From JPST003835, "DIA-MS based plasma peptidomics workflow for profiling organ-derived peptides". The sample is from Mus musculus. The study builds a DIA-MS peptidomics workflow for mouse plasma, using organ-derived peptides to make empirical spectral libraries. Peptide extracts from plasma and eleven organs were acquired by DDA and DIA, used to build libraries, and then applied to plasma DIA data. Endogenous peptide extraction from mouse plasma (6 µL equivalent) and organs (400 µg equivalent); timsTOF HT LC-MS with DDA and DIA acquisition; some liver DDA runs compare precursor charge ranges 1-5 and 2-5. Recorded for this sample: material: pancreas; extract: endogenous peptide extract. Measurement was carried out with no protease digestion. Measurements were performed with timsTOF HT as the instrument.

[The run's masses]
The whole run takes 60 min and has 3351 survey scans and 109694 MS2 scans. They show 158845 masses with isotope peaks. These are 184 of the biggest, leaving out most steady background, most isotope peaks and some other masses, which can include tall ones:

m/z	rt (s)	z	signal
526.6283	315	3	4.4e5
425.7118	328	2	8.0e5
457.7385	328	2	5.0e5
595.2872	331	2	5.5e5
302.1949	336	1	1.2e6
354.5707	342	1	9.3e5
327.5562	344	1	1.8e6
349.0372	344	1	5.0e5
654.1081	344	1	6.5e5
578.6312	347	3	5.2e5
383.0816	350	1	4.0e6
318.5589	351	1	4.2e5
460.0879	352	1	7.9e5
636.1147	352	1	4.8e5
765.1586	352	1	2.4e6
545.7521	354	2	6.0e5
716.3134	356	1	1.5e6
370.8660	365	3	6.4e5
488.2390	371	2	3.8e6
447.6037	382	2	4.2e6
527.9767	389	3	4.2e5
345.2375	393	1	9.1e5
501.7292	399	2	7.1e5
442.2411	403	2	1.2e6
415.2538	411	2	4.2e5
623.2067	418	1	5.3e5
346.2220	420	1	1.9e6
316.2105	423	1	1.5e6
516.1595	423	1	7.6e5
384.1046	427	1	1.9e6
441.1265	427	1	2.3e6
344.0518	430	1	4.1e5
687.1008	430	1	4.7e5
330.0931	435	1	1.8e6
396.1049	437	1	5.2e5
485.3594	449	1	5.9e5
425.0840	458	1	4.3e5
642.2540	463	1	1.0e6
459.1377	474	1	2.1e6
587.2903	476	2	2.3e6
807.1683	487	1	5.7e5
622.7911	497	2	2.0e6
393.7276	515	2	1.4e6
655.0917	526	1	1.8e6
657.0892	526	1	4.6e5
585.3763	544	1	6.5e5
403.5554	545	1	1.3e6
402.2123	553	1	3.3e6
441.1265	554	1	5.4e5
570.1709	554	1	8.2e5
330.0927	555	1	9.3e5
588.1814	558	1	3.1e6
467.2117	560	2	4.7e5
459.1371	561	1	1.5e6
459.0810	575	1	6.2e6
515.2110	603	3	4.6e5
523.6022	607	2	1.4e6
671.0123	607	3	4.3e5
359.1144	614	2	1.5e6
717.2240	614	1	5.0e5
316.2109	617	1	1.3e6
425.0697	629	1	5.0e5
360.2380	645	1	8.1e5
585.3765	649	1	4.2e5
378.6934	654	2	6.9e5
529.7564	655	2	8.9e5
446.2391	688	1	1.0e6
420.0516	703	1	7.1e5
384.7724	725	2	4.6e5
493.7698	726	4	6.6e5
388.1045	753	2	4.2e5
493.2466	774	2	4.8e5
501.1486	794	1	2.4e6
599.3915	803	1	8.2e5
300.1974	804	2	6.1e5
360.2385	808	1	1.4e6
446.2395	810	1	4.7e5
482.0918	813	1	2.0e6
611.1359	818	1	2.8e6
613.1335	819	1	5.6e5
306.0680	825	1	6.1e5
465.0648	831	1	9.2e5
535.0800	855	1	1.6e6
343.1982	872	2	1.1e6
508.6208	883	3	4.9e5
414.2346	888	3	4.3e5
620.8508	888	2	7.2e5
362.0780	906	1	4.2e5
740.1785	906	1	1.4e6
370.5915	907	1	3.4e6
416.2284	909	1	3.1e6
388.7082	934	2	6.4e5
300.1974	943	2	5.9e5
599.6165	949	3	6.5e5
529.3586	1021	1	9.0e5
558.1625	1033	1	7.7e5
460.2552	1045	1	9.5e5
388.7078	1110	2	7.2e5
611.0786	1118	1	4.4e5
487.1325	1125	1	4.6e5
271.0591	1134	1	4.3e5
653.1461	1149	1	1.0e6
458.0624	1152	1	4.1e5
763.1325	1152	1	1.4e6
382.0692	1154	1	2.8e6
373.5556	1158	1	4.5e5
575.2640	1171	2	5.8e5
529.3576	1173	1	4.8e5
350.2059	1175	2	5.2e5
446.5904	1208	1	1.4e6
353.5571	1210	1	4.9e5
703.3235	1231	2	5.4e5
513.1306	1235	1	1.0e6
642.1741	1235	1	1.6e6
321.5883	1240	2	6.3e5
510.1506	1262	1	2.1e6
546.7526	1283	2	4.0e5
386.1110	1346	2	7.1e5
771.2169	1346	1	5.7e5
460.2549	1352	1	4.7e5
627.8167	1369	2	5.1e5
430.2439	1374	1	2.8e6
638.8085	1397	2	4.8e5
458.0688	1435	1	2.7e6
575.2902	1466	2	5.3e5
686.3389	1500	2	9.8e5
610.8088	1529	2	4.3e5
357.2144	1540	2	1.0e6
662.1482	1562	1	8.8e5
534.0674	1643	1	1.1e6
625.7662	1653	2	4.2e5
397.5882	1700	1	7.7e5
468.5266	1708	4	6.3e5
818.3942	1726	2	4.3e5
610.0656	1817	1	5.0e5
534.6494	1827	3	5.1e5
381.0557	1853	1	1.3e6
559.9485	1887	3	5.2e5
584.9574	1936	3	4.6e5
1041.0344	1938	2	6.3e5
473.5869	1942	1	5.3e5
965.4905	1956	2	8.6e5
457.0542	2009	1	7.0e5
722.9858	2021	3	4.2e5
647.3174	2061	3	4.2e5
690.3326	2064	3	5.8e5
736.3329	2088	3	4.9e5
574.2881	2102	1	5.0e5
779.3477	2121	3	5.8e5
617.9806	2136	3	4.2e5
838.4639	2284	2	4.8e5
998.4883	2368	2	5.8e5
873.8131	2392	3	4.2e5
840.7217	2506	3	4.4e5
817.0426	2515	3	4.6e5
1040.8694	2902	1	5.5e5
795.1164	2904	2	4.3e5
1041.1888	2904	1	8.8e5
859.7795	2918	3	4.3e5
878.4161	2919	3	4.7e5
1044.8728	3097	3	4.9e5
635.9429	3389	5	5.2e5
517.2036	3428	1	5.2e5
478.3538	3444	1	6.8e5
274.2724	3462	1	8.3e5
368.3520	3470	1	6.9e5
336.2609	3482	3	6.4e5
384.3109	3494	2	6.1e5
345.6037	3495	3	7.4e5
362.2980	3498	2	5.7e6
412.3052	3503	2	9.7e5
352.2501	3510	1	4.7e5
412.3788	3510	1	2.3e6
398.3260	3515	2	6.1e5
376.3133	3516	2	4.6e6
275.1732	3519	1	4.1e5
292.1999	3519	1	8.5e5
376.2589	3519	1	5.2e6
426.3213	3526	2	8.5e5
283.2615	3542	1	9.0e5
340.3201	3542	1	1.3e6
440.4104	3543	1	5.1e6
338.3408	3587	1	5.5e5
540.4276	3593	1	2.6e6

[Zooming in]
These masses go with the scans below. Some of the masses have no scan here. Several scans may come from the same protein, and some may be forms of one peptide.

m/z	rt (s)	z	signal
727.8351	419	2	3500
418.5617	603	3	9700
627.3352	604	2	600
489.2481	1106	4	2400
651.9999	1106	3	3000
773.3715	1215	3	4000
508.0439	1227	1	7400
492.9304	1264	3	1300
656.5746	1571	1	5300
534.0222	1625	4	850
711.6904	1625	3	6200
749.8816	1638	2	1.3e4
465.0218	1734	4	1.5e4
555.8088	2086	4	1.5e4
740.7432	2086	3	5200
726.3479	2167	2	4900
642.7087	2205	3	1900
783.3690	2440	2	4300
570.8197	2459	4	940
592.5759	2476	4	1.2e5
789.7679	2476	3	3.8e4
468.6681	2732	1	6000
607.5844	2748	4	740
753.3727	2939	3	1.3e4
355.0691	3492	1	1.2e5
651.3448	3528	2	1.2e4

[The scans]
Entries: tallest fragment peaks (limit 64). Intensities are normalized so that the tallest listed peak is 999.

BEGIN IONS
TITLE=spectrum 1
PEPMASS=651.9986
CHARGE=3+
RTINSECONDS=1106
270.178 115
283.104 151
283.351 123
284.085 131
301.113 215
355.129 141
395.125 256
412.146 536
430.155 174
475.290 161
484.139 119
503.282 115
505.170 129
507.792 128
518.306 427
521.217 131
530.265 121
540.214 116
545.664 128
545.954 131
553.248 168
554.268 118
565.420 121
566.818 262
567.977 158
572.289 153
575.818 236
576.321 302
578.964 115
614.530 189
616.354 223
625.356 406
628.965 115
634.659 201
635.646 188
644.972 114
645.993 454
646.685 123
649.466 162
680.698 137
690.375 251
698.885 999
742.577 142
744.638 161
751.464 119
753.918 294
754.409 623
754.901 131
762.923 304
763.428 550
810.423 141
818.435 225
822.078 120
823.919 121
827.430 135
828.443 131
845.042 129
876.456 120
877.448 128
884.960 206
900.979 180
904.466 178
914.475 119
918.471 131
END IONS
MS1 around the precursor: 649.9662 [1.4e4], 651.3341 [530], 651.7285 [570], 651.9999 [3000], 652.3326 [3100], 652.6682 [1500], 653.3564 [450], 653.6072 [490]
Labelled peaks: b3-H2O = 283.10, b3-NH3 = 284.09, b3 = 301.11, b4-H2O = 412.15, b4 = 430.16, y9++ = 518.31, y10-H2O++ = 566.82, y10++ = 575.82, y10++ M+1 = 576.32, y11-H2O++ = 616.35, y11++ = 625.36, precursor-H2O+++ = 645.99, y12-NH3++ = 690.38, y12++ = 698.89, y13-H2O++ = 753.92, y13-NH3++ = 754.41, y13++ = 762.92, y13++ M+1 = 763.43, y14-H2O++ = 818.44, y14++ = 827.43, y16-NH3++ = 904.47
Sequence: EGNEQFVDSAKIIRHPN
Probability correct: 90%
Other candidates: -

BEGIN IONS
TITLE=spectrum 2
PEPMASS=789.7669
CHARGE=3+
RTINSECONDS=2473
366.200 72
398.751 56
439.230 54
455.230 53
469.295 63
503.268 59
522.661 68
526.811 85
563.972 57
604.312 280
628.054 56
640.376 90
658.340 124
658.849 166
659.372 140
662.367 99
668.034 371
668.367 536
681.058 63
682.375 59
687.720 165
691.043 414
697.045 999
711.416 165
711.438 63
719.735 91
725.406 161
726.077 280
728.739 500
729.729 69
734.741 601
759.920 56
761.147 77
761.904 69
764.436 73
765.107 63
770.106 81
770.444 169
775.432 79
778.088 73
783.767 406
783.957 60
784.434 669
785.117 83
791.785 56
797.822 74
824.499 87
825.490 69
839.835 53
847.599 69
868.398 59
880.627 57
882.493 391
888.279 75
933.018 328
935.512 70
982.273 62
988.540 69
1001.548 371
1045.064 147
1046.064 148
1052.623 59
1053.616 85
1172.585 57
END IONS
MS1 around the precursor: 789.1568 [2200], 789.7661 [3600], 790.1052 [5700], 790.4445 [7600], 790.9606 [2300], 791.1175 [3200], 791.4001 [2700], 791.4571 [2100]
Labelled peaks: y3 = 366.20, internal THSL = 439.23, b9++ = 469.30, y4 = 503.27, b10++ = 526.81, y5 = 604.31, b12++ = 640.38, y11++ = 658.34, b7 = 711.42, precursor-H2O+++ = 783.77, b8 = 824.50, b16++ = 882.49, b17++ = 933.02, b18++ = 1001.55, b19++ = 1045.06, b10 = 1052.62
Sequence: SGPRTLVLLDNLNVRDTHSLF
Probability correct: 90%
Other candidates: -

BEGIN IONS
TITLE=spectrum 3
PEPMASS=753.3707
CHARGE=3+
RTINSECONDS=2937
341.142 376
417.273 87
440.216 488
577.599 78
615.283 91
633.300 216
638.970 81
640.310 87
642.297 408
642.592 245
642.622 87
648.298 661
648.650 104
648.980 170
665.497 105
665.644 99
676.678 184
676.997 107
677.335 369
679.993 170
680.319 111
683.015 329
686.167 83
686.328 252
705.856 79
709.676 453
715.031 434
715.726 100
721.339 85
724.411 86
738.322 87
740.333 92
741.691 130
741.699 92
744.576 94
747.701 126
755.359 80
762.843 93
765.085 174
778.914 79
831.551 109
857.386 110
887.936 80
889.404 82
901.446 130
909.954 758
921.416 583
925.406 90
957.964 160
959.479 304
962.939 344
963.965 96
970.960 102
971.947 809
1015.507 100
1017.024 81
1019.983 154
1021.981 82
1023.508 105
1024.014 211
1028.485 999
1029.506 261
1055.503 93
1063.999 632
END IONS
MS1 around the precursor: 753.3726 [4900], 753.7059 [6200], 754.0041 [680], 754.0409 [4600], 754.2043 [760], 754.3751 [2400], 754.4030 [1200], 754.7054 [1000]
Labelled peaks: nothing assigned
Sequence: no reliable match

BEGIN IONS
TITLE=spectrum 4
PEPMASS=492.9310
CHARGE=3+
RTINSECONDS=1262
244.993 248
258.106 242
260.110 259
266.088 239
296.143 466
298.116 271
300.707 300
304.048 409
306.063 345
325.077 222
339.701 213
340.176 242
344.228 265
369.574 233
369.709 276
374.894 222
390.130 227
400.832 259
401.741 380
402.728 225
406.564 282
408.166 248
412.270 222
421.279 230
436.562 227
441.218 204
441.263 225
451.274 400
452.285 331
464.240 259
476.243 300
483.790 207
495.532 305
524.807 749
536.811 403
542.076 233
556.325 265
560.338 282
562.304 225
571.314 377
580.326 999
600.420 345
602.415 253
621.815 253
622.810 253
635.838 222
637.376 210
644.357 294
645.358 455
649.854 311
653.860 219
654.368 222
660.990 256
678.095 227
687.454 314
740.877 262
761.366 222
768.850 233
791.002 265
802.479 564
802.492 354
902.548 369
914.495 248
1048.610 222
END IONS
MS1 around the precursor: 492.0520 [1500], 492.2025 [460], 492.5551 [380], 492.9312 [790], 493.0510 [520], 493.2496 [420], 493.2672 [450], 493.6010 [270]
Labelled peaks: y6++ = 344.23, y7++ = 401.74, y8++ = 451.27, y9++ = 524.81, y10-NH3++ = 580.33, y5 = 600.42, y11-H2O++ = 644.36, y6 = 687.45, y7 = 802.48, y9 = 1048.61
Sequence: GNEQFVDSAKIIR
Probability correct: 90%
Other candidates: -

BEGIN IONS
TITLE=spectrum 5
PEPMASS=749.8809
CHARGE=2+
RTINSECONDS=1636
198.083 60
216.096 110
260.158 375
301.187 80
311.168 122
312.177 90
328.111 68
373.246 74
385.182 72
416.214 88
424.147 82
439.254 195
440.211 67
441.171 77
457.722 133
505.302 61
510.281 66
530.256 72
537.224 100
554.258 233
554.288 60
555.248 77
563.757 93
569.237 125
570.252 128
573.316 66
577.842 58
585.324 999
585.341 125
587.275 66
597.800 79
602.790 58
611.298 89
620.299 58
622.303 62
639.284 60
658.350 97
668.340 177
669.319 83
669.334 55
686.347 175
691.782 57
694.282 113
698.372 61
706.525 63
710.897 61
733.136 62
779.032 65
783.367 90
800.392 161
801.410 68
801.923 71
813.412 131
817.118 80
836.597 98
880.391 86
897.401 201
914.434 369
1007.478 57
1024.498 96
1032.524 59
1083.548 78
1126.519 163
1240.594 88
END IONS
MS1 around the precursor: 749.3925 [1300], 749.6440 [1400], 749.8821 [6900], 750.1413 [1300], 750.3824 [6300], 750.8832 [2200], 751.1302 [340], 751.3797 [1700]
Labelled peaks: b2 = 216.10, y2 = 260.16, a3 = 301.19, b3-H2O = 311.17, y3 = 373.25, internal NGVN = 385.18, b4 = 416.21, internal PDLL = 439.25, internal NPDL = 440.21, internal NNPD = 441.17, b5 = 530.26, b6-NH3 = 570.25, y5 = 585.32, b6 = 587.28, a7 = 658.35, b7-H2O = 668.34, b7-NH3 = 669.32, b7 = 686.35, b8-NH3 = 783.37, b8 = 800.39, y7 = 813.41, b9-NH3 = 897.40, b9 = 914.43, y10 = 1083.55, b11 = 1126.52
Sequence: NTLSNGVNNPDLLQ
Probability correct: 99%
Other candidates: -

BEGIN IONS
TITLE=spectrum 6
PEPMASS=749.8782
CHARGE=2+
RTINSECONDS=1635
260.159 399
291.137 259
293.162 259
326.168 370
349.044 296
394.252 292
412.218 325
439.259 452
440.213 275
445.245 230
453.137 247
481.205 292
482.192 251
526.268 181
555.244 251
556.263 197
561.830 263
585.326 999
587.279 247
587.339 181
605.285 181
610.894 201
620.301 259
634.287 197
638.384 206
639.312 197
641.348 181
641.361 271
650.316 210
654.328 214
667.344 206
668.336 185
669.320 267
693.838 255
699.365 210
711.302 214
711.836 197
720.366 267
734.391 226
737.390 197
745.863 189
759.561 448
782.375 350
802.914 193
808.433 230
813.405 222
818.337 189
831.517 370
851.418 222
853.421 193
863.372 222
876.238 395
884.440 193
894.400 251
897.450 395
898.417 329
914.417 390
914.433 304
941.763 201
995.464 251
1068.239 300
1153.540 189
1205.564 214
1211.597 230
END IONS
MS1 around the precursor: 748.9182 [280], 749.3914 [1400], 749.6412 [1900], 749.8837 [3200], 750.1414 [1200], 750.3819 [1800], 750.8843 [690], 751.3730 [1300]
Same precursor as scan 5 and at about the same time. Recurring here: scan 5's b6, b9, y2, y5 and y7.
Labelled peaks: y2 = 260.16, y5 = 585.33, b6 = 587.28, b7-H2O = 668.34, b7-NH3 = 669.32, y6 = 699.37, b8-H2O = 782.38, y7 = 813.41, b9 = 914.43, y11-NH3 = 1153.54
Sequence: NTLSNGVNNPDLLQ
Probability correct: 90%
Other candidates: -

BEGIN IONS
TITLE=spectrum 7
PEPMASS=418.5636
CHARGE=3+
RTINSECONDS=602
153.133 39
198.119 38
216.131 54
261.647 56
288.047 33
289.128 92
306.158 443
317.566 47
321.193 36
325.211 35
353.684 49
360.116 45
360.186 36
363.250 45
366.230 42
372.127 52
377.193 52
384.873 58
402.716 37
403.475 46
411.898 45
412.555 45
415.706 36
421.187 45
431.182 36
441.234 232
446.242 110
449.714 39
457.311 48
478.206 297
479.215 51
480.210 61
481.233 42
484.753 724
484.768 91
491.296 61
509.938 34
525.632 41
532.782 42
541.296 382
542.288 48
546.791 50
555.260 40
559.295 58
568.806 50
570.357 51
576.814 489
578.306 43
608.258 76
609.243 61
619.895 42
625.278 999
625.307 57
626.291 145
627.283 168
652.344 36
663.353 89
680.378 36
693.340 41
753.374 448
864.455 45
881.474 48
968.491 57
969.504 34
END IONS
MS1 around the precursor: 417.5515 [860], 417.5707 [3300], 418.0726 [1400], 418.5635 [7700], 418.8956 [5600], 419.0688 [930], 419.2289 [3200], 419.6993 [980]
Labelled peaks: y2-NH3 = 289.13, y2 = 306.16, y6++ = 377.19, precursor-H2O+++ = 412.56, y3 = 421.19, y7++ = 441.23, internal ISKK = 457.31, y4 = 478.21, y8++ = 484.75, internal SKKF = 491.30, y9-NH3++ = 532.78, y9++ = 541.30, y10++ = 576.81, y5-NH3 = 608.26, y5 = 625.28, y6 = 753.37, y7-NH3 = 864.46, y7 = 881.47, y8 = 968.49
Sequence: TAISKKFGDMR
Probability correct: 99%
Other candidates: -

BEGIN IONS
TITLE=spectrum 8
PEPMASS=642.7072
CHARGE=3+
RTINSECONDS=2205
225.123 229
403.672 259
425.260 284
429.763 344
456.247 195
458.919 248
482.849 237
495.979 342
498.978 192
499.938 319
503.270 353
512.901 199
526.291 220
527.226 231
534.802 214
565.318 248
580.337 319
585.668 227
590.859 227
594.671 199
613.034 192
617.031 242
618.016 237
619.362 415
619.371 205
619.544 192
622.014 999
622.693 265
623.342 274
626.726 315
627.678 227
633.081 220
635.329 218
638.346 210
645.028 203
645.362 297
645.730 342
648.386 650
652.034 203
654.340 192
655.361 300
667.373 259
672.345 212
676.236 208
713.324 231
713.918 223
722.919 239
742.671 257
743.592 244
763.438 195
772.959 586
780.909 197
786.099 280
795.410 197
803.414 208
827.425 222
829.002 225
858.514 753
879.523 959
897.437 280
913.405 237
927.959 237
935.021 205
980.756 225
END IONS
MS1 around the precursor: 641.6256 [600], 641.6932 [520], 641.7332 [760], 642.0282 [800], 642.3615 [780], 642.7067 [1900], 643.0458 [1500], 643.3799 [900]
Labelled peaks: y8++ = 429.76, b11-NH3++ = 526.29, b11++ = 534.80, y6 = 648.39, y14-H2O++ = 713.92, y14++ = 722.92, y15-H2O++ = 763.44, y16++ = 829.00, y8 = 858.51, y17++ = 879.52
Sequence: APTIVGKSSLNPILFRGVG
Probability correct: 90%
Other candidates: -

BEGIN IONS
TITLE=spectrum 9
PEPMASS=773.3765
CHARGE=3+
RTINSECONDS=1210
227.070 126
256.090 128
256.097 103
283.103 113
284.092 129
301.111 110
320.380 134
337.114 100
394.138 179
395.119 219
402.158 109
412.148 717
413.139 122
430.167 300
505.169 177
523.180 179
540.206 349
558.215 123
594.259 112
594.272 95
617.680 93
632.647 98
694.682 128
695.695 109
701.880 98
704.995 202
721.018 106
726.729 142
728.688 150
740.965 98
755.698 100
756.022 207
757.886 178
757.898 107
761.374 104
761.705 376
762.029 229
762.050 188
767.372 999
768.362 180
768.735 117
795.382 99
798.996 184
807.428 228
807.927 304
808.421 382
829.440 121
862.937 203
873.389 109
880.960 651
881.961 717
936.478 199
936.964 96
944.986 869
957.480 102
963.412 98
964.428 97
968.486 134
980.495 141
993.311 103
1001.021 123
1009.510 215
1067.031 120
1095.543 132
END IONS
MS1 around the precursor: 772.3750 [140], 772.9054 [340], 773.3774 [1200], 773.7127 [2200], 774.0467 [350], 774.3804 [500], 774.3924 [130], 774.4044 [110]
Relative to scan 1, this peptide measures about 364.13 Da heavier. Recurring here: that scan's b3. Shifted by that mass, divided by the ion's charge: scan 1's y10++ to 757.89 (y13++ here), y11++ to 807.43 (y14++ here), y12++ to 880.96 (y15++ here), y13++ to 944.99 (y16++ here), y14++ to 1009.51 (y17++ here).
Labelled peaks: b3-H2O = 283.10, b3-NH3 = 284.09, b3 = 301.11, b4-H2O = 412.15, b5-H2O = 540.21, b5 = 558.22, y5 = 594.26, b11-H2O++ = 594.27, y13++ = 757.89, precursor-H2O+++ = 767.37, y14++ = 807.43, y14++ M+1 = 807.93, b15++ = 862.94, y15++ = 880.96, y16-NH3++ = 936.48, y16++ = 944.99, b17++ = 968.49, y17++ = 1009.51
Sequence: EGNEQFVDSAKIIRHPNYNS
Probability correct: 90%
Other candidates: -

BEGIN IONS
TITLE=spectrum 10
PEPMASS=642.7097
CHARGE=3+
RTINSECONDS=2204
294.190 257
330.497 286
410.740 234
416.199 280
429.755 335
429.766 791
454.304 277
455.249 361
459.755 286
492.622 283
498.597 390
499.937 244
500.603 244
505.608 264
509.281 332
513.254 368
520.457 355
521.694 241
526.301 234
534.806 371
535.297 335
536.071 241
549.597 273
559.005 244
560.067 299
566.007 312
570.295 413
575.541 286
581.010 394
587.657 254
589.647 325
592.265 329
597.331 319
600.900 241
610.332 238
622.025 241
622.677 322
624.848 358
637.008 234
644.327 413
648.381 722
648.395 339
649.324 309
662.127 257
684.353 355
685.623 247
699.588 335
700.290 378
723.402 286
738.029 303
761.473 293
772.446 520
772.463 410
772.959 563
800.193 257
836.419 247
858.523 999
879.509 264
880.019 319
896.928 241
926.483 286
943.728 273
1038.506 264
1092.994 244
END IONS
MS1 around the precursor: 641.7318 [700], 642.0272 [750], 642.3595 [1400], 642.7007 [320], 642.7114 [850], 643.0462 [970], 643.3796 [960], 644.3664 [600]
Same precursor as scan 8 and at about the same time. Shared peaks include that scan's b11++, y6, y8, y8++ and y17++.
Labelled peaks: y8++ = 429.77, b11-NH3++ = 526.30, b11++ = 534.81, y5 = 535.30, y6 = 648.38, y7 = 761.47, y15++ = 772.45, y8 = 858.52, y17++ = 879.51
Sequence: APTIVGKSSLNPILFRGVG
Probability correct: 90%
Other candidates: -

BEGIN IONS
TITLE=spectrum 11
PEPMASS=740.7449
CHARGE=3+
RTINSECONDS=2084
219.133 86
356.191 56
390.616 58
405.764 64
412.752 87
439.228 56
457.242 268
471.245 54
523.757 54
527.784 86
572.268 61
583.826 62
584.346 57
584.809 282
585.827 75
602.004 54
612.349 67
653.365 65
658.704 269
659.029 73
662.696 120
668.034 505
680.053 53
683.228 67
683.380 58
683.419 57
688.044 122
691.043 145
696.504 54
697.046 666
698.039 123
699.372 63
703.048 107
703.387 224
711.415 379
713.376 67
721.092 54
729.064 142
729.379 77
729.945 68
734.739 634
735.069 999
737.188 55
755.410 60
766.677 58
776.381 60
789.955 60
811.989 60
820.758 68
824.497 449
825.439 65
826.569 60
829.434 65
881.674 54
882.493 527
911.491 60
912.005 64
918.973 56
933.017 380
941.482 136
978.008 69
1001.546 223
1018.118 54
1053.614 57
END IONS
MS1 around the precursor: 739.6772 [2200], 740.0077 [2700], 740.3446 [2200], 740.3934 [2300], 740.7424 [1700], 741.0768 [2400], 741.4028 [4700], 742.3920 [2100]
Against scan 2, the neutral mass is about 147.07 Da lighter. Recurring here: scan 2's b7, b8, b16++, b17++ and b18++. Moved by the same mass, divided by the ion's charge: scan 2's y3 to 219.13 (y2 here), y5 to 457.24 (y4 here), y11++ to 584.81 (y10++ here).
Labelled peaks: y2 = 219.13, y3 = 356.19, b8++ = 412.75, y4-H2O = 439.23, y4 = 457.24, y8++ = 471.25, y9++ = 527.78, y5 = 572.27, b11++ = 583.83, y10++ = 584.81, b6 = 612.35, a7 = 683.42, b7 = 711.42, precursor-H2O+++ = 734.74, precursor-NH3+++ = 735.07, y13++ = 755.41, b8 = 824.50, b16++ = 882.49, y16++ = 912.01, b17++ = 933.02, y8 = 941.48, b18++ = 1001.55
Sequence: SGPRTLVLLDNLNVRDTHSL
Probability correct: 99%
Other candidates: -

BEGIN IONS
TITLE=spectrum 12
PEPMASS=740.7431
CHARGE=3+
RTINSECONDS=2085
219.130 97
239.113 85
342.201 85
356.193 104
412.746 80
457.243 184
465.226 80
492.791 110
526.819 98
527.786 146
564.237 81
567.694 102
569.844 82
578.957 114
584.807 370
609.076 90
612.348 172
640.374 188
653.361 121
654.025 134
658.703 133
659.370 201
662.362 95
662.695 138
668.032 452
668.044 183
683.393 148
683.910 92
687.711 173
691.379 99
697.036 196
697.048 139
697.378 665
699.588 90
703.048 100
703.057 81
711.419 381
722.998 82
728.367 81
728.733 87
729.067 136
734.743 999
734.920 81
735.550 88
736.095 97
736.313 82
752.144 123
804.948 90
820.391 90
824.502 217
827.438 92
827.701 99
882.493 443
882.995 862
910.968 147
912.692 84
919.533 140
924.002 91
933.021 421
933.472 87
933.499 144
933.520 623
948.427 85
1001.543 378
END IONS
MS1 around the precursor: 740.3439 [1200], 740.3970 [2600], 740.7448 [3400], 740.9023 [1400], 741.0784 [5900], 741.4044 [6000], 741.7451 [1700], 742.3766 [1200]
The same precursor as scan 11 and at about the same time. The peaks in common include that scan's b16++, b17++, b18++, y2, y3, y4, y9++ and y10++.
Labelled peaks: y2 = 219.13, internal LLD = 342.20, y3 = 356.19, b8++ = 412.75, y4 = 457.24, y9++ = 527.79, y10++ = 584.81, b6 = 612.35, b12++ = 640.37, b7 = 711.42, y6 = 728.37, precursor-H2O+++ = 734.74, y14++ = 804.95, b8 = 824.50, y7 = 827.44, b16++ = 882.49, b16++ M+1 = 883.00, b17-H2O++ = 924.00, b17++ = 933.02, b17++ M+1 = 933.52, b18++ = 1001.54
Sequence: SGPRTLVLLDNLNVRDTHSL
Probability correct: 99%
Other candidates: -

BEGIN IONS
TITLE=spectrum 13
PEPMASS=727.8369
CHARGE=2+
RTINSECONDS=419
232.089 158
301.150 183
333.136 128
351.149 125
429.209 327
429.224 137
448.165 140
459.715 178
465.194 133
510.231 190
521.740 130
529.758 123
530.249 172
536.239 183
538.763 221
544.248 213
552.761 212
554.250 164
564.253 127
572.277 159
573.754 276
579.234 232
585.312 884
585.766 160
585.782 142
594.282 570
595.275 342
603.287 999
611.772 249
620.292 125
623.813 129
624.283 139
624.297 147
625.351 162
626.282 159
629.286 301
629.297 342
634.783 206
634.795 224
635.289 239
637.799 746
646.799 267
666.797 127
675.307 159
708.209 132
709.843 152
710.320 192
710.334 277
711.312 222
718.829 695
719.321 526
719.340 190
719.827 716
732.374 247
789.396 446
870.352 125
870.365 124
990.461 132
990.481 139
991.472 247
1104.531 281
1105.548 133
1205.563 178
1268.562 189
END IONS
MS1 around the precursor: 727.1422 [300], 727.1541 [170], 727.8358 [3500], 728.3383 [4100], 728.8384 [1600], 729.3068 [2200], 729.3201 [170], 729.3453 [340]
Labelled peaks: y3-H2O = 232.09, b3 = 301.15, y4-H2O = 333.14, y4 = 351.15, b4 = 429.21, y5-NH3 = 448.17, y5 = 465.19, b10-NH3++ = 544.25, b10++ = 552.76, y6 = 579.23, b5 = 585.31, b11-H2O++ = 594.28, b11++ = 603.29, y12-NH3++ = 626.28, y12++ = 634.78, y12++ M+1 = 635.29, b12-H2O++ = 637.80, b12++ = 646.80, b13-NH3++ = 666.80, b13++ = 675.31, precursor-H2O++ = 718.83, precursor-NH3++ = 719.32, precursor-NH3++ M+1 = 719.83, b6 = 732.37, b7 = 789.40, y9 = 870.37, b9 = 990.48, b10 = 1104.53, b11 = 1205.56, y12 = 1268.56
Sequence: SVNQRFGSNNTSGS
Probability correct: 99%
Other candidates: -

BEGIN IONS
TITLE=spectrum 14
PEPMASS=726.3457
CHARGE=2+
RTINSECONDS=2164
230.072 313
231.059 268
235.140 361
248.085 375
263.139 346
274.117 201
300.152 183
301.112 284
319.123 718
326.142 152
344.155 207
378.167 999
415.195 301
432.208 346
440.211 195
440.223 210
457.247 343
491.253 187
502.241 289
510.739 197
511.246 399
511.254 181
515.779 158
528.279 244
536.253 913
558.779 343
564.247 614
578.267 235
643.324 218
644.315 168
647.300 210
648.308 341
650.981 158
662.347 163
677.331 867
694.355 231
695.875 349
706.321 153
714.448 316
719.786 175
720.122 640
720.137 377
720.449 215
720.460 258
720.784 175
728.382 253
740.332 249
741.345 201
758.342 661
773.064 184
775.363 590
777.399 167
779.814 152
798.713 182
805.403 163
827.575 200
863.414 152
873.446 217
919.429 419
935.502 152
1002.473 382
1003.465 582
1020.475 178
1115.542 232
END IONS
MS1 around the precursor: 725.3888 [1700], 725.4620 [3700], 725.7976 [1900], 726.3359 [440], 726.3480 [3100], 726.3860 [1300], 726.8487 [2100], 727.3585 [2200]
Labelled peaks: y2-NH3 = 231.06, a2 = 235.14, y2 = 248.09, b2 = 263.14, y3-H2O = 301.11, y3 = 319.12, internal QNT = 344.16, b3 = 378.17, internal DWI = 415.20, y4 = 432.21, a4 = 536.25, b4 = 564.25, y6 = 647.30, b5 = 677.33, y7-NH3 = 758.34, y7 = 775.36, b6 = 805.40, b7 = 919.43, b8-H2O = 1002.47, b8-NH3 = 1003.47, b8 = 1020.48, b9-H2O = 1115.54
Sequence: YVDWIQNTIADN
Probability correct: 99%
Other candidates: -

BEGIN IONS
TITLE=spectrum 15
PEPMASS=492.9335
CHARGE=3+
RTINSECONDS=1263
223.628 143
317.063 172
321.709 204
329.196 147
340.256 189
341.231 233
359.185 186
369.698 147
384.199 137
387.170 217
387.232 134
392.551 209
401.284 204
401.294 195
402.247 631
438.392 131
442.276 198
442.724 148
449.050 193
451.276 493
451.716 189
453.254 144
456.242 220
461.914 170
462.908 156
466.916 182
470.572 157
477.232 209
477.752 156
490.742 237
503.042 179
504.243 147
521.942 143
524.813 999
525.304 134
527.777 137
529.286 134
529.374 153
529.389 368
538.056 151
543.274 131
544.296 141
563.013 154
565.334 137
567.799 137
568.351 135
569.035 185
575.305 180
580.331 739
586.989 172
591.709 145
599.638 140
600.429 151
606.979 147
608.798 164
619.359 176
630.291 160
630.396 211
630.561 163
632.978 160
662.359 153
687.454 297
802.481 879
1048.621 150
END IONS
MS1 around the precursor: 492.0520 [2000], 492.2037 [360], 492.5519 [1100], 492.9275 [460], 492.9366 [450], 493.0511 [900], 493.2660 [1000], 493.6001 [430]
Same precursor as scan 4 and at about the same time. Recurring here: scan 4's y5, y6, y7, y8++, y9 and y9++.
Labelled peaks: y3 = 401.28, y8-H2O++ = 442.28, y8++ = 451.28, internal EQFV = 504.24, y9++ = 524.81, y4 = 529.39, y10-NH3++ = 580.33, y5 = 600.43, y6 = 687.45, y7 = 802.48, y9 = 1048.62
Sequence: GNEQFVDSAKIIR
Probability correct: 99%
Other candidates: -

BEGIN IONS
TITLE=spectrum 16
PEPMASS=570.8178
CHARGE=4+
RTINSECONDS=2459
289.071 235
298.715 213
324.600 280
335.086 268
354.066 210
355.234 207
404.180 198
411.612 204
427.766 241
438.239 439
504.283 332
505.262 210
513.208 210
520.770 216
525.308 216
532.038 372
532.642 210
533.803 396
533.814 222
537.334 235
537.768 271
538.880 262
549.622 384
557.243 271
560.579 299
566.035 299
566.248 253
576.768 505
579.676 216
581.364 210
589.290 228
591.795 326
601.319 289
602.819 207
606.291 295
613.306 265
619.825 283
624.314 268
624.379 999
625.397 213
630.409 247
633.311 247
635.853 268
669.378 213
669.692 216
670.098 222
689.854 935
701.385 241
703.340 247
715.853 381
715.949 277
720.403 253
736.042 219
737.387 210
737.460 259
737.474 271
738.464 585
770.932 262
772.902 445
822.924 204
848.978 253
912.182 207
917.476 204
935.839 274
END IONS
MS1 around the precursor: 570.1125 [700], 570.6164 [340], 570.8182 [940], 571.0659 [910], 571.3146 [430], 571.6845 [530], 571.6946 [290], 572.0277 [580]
Labelled peaks: b5 = 525.31, y10++ = 601.32, b6 = 624.38, y12++ = 715.85, b7 = 737.46
Sequence: GPRTLVLLDNLNVRDTHSLF
Probability correct: 90%
Other candidates: -

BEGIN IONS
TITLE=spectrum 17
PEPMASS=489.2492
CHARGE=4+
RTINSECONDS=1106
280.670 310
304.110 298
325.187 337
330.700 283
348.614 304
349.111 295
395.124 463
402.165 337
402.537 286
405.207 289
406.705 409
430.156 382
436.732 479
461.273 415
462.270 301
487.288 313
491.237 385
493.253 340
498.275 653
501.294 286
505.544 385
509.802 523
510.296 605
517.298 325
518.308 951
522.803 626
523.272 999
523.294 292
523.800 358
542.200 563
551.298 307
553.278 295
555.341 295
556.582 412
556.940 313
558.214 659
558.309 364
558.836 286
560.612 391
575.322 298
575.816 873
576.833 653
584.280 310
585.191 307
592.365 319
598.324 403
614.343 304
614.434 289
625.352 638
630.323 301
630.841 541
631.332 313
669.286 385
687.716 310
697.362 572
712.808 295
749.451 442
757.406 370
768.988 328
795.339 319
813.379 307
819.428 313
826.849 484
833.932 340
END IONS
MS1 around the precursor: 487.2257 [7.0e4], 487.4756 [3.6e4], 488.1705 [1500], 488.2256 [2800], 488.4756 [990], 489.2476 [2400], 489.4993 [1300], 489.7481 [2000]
Same neutral mass as scan 1, in a different charge state and at about the same time. Shared peaks include scan 1's b4, y9++, y10++ and y11++.
Labelled peaks: b4 = 430.16, y9++ = 518.31, y4 = 523.27, b5 = 558.21, y10++ = 575.82, y11++ = 625.35
Sequence: EGNEQFVDSAKIIRHPN
Probability correct: 90%
Other candidates: -

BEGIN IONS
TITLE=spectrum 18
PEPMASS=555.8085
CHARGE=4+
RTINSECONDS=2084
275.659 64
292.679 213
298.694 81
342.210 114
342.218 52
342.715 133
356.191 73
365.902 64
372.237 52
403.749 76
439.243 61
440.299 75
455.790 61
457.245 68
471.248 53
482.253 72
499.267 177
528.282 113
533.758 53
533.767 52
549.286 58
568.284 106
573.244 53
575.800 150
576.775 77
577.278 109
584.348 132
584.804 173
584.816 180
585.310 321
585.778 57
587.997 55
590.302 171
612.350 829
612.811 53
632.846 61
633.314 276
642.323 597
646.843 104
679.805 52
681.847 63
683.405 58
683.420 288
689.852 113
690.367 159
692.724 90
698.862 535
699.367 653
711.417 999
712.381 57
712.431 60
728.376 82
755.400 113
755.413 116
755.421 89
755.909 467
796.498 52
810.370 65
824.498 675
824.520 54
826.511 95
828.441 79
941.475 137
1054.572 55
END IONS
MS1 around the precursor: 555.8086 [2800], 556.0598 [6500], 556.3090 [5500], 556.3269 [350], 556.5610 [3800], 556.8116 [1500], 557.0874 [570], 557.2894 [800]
Same neutral mass as scan 12, in a different charge state and at about the same time. Recurring here: scan 12's b6, b7, b8, y3, y4, y6 and y10++.
Labelled peaks: y3 = 356.19, b8-H2O++ = 403.75, y4 = 457.25, y8++ = 471.25, b5 = 499.27, y10-H2O++ = 575.80, y10++ = 584.80, b6 = 612.35, y11-H2O++ = 633.31, y11++ = 642.32, a7 = 683.42, y12-H2O++ = 689.85, y18+++ = 692.72, y12++ = 698.86, y12++ M+1 = 699.37, b7 = 711.42, y6 = 728.38, y13++ = 755.40, b8 = 824.50, y8 = 941.48, y9 = 1054.57
Sequence: SGPRTLVLLDNLNVRDTHSL
Probability correct: 99%
Other candidates: -

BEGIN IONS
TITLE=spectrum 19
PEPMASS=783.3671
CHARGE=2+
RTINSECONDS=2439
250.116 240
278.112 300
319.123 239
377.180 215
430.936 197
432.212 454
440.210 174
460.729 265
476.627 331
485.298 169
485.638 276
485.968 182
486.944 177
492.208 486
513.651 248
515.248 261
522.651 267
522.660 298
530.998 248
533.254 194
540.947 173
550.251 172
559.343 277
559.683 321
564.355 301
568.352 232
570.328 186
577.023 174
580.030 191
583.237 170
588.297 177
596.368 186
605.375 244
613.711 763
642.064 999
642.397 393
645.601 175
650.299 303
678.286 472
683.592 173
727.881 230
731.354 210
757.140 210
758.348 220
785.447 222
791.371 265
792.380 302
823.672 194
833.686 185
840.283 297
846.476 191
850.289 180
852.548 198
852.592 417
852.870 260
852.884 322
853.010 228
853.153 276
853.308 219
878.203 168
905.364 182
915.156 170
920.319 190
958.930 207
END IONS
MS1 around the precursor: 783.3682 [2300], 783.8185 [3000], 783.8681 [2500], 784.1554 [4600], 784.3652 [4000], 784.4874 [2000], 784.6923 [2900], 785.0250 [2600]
Compared with scan 14, the neutral mass is about 114.04 Da heavier. The peaks in common include that scan's y3 and y4. Moved by the same mass: that scan's b2 to 377.18 (b3 here), b3 to 492.21 (b4 here), b4 to 678.29 (b5 here), b5 to 791.37 (b6 here).
Labelled peaks: a2 = 250.12, b2 = 278.11, y3 = 319.12, b3 = 377.18, y4 = 432.21, b4 = 492.21, y5-H2O = 515.25, y5 = 533.25, b5 = 678.29, b6 = 791.37
Sequence: NYVDWIQNTIADN
Probability correct: 99%
Other candidates: -

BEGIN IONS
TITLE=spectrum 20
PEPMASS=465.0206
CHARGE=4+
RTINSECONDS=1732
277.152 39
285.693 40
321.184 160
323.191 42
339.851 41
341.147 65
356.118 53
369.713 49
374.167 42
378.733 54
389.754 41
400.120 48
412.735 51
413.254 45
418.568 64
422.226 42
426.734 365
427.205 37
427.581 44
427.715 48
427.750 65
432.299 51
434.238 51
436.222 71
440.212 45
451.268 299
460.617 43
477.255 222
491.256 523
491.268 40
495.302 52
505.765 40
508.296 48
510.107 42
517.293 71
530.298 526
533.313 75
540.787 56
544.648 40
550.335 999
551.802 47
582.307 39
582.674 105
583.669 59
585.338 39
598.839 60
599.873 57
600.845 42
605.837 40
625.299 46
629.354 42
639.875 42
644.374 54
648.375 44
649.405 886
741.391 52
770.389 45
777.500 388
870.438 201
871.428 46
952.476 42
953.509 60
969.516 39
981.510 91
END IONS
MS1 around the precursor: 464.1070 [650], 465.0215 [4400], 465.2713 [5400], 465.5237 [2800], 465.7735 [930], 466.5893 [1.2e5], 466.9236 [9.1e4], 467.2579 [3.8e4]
Labelled peaks: b8++ = 426.73, b9++ = 491.26, b10++ = 540.79, y7 = 777.50
Sequence: PEVPEKATEVGSLFLKL
Probability correct: 25%
Other candidates: -

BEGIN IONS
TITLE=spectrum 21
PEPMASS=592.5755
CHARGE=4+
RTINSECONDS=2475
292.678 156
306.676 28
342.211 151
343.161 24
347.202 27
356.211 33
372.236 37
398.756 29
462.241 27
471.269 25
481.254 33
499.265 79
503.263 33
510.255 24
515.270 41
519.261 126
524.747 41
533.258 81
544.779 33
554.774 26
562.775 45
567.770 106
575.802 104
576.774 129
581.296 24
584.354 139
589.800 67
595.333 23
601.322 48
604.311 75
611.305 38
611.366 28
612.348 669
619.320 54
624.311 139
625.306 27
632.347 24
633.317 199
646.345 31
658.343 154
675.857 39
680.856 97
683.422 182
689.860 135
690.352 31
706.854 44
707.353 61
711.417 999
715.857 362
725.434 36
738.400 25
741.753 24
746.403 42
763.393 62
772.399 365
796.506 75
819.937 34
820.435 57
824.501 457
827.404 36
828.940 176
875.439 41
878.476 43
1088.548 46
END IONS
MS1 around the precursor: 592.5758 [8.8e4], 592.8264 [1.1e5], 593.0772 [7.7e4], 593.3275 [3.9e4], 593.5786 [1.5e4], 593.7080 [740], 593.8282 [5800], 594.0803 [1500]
Same neutral mass as scan 2, in a different charge state and at about the same time. Shared peaks include scan 2's b7, b8, y4, y5 and y11++.
Labelled peaks: b6++ = 306.68, internal LDN = 343.16, b7++ = 356.21, a5 = 471.27, b5-H2O = 481.25, b5 = 499.27, y4 = 503.26, y13+++ = 515.27, y9++ = 544.78, a6 = 584.35, y10++ = 601.32, y5 = 604.31, b6 = 612.35, y11++ = 658.34, a7 = 683.42, y12-H2O++ = 706.85, y12-H2O++ M+1 = 707.35, b7 = 711.42, y12++ = 715.86, y19+++ = 741.75, y13-H2O++ = 763.39, y13++ = 772.40, a8 = 796.51, y14-H2O++ = 819.94, y14-NH3++ = 820.44, b8 = 824.50, y14++ = 828.94, y7 = 875.44, y15++ = 878.48, y9 = 1088.55
Sequence: SGPRTLVLLDNLNVRDTHSLF
Probability correct: 99%
Other candidates: -

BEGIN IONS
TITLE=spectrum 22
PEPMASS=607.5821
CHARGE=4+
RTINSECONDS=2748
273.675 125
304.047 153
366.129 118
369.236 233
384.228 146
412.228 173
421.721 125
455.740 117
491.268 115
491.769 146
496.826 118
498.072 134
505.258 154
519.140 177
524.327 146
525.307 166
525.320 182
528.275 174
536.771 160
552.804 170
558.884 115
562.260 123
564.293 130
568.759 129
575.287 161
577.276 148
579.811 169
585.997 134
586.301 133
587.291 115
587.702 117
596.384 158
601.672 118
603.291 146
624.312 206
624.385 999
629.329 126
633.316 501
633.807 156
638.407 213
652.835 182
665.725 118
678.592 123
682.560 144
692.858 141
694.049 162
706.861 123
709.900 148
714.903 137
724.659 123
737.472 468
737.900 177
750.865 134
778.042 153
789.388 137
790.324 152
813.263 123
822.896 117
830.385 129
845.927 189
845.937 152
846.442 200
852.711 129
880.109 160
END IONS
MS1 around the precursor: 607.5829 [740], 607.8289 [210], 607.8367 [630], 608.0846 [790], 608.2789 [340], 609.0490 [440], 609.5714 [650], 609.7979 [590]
Relative to scan 16, the neutral mass is about 147.06 Da heavier. Shared peaks include scan 16's b5, b6 and b7. Moved by the same mass, divided by the ion's charge: that scan's y12++ to 789.39 (y13++ here).
Labelled peaks: b7++ = 369.24, b4 = 412.23, b5 = 525.32, y14+++ = 564.29, a6 = 596.38, b6 = 624.39, b7 = 737.47, y13++ = 789.39, y14++ = 845.93
Sequence: GPRTLVLLDNLNVRDTHSLFF
Probability correct: 90%
Other candidates: -

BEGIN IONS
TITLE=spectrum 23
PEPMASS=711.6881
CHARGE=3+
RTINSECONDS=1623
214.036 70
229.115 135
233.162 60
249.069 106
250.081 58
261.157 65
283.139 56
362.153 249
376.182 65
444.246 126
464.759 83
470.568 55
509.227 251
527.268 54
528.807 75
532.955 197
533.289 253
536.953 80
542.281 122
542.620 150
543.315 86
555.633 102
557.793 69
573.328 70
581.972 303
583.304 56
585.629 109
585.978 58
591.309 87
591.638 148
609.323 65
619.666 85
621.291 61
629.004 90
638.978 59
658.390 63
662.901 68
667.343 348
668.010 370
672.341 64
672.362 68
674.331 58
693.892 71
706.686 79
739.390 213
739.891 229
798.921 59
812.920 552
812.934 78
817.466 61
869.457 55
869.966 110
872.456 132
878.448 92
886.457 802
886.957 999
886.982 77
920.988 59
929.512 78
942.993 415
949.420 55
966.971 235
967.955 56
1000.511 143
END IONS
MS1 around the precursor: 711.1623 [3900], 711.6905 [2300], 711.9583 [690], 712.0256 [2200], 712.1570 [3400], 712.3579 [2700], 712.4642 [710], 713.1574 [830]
Labelled peaks: y2 = 249.07, y3 = 362.15, b4 = 444.25, b8++ = 464.76, y4 = 509.23, b9++ = 528.81, b5 = 543.32, b6 = 672.36, b13++ = 739.39, b13++ M+1 = 739.89, b14++ = 812.92, b15++ = 886.46, b15++ M+1 = 886.96, b16++ = 942.99, y16++ = 966.97, b17++ = 1000.51
Sequence: SIKDVEQKKSGNYFFLDD
Probability correct: 99%
Other candidates: -

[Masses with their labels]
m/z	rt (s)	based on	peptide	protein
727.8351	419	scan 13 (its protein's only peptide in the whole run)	SVNQRFGSNNTSGS	Klhdc2 (rests on one peptide)
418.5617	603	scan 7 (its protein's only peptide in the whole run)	TAISKKFGDMR	Tpd52l1 (rests on one peptide)
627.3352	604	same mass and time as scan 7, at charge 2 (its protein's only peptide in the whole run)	TAISKKFGDMR	Tpd52l1 (rests on one peptide)
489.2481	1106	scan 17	EGNEQFVDSAKIIRHPN	Prss2
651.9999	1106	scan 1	EGNEQFVDSAKIIRHPN	Prss2
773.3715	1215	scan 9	EGNEQFVDSAKIIRHPNYNS	Prss2
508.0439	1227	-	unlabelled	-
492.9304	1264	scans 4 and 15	GNEQFVDSAKIIR	Prss2
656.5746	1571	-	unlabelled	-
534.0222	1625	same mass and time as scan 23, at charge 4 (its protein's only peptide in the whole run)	SIKDVEQKKSGNYFFLDD	Abce1 (rests on one peptide)
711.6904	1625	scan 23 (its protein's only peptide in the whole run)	SIKDVEQKKSGNYFFLDD	Abce1 (rests on one peptide)
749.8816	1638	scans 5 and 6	NTLSNGVNNPDLLQ	Prss2
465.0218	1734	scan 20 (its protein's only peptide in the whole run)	PEVPEKATEVGSLFLKL (only a guess)	Tti2, if the peptide is right (rests on one peptide)
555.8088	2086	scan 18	SGPRTLVLLDNLNVRDTHSL	Ddost
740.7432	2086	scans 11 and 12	SGPRTLVLLDNLNVRDTHSL	Ddost
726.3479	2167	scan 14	YVDWIQNTIADN	Prss2
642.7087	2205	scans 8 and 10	APTIVGKSSLNPILFRGVG	Ddost
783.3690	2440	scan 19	NYVDWIQNTIADN	Prss2
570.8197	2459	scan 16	GPRTLVLLDNLNVRDTHSLF	Ddost
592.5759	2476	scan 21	SGPRTLVLLDNLNVRDTHSLF	Ddost
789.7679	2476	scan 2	SGPRTLVLLDNLNVRDTHSLF	Ddost
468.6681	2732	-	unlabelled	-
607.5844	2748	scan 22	GPRTLVLLDNLNVRDTHSLFF	Ddost
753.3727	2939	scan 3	unlabelled	-
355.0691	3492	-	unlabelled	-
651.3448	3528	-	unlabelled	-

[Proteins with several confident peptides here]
- Scans 1, 4, 5, 6, 9, 14, 15, 17 and 19: 6 peptides of Anionic trypsin-2 (Prss2, P07146). These scans cover residues 82-101, 146-159 and 234-246 of its 246 residues.
- Scans 2, 8, 10, 11, 12, 16, 18, 21 and 22: 5 peptides of Dolichyl-diphosphooligosaccharide--protein glycosyltransferase 48 kDa subunit (Ddost, O54734). These scans cover residues 28-49 and 168-186 of its 441 residues.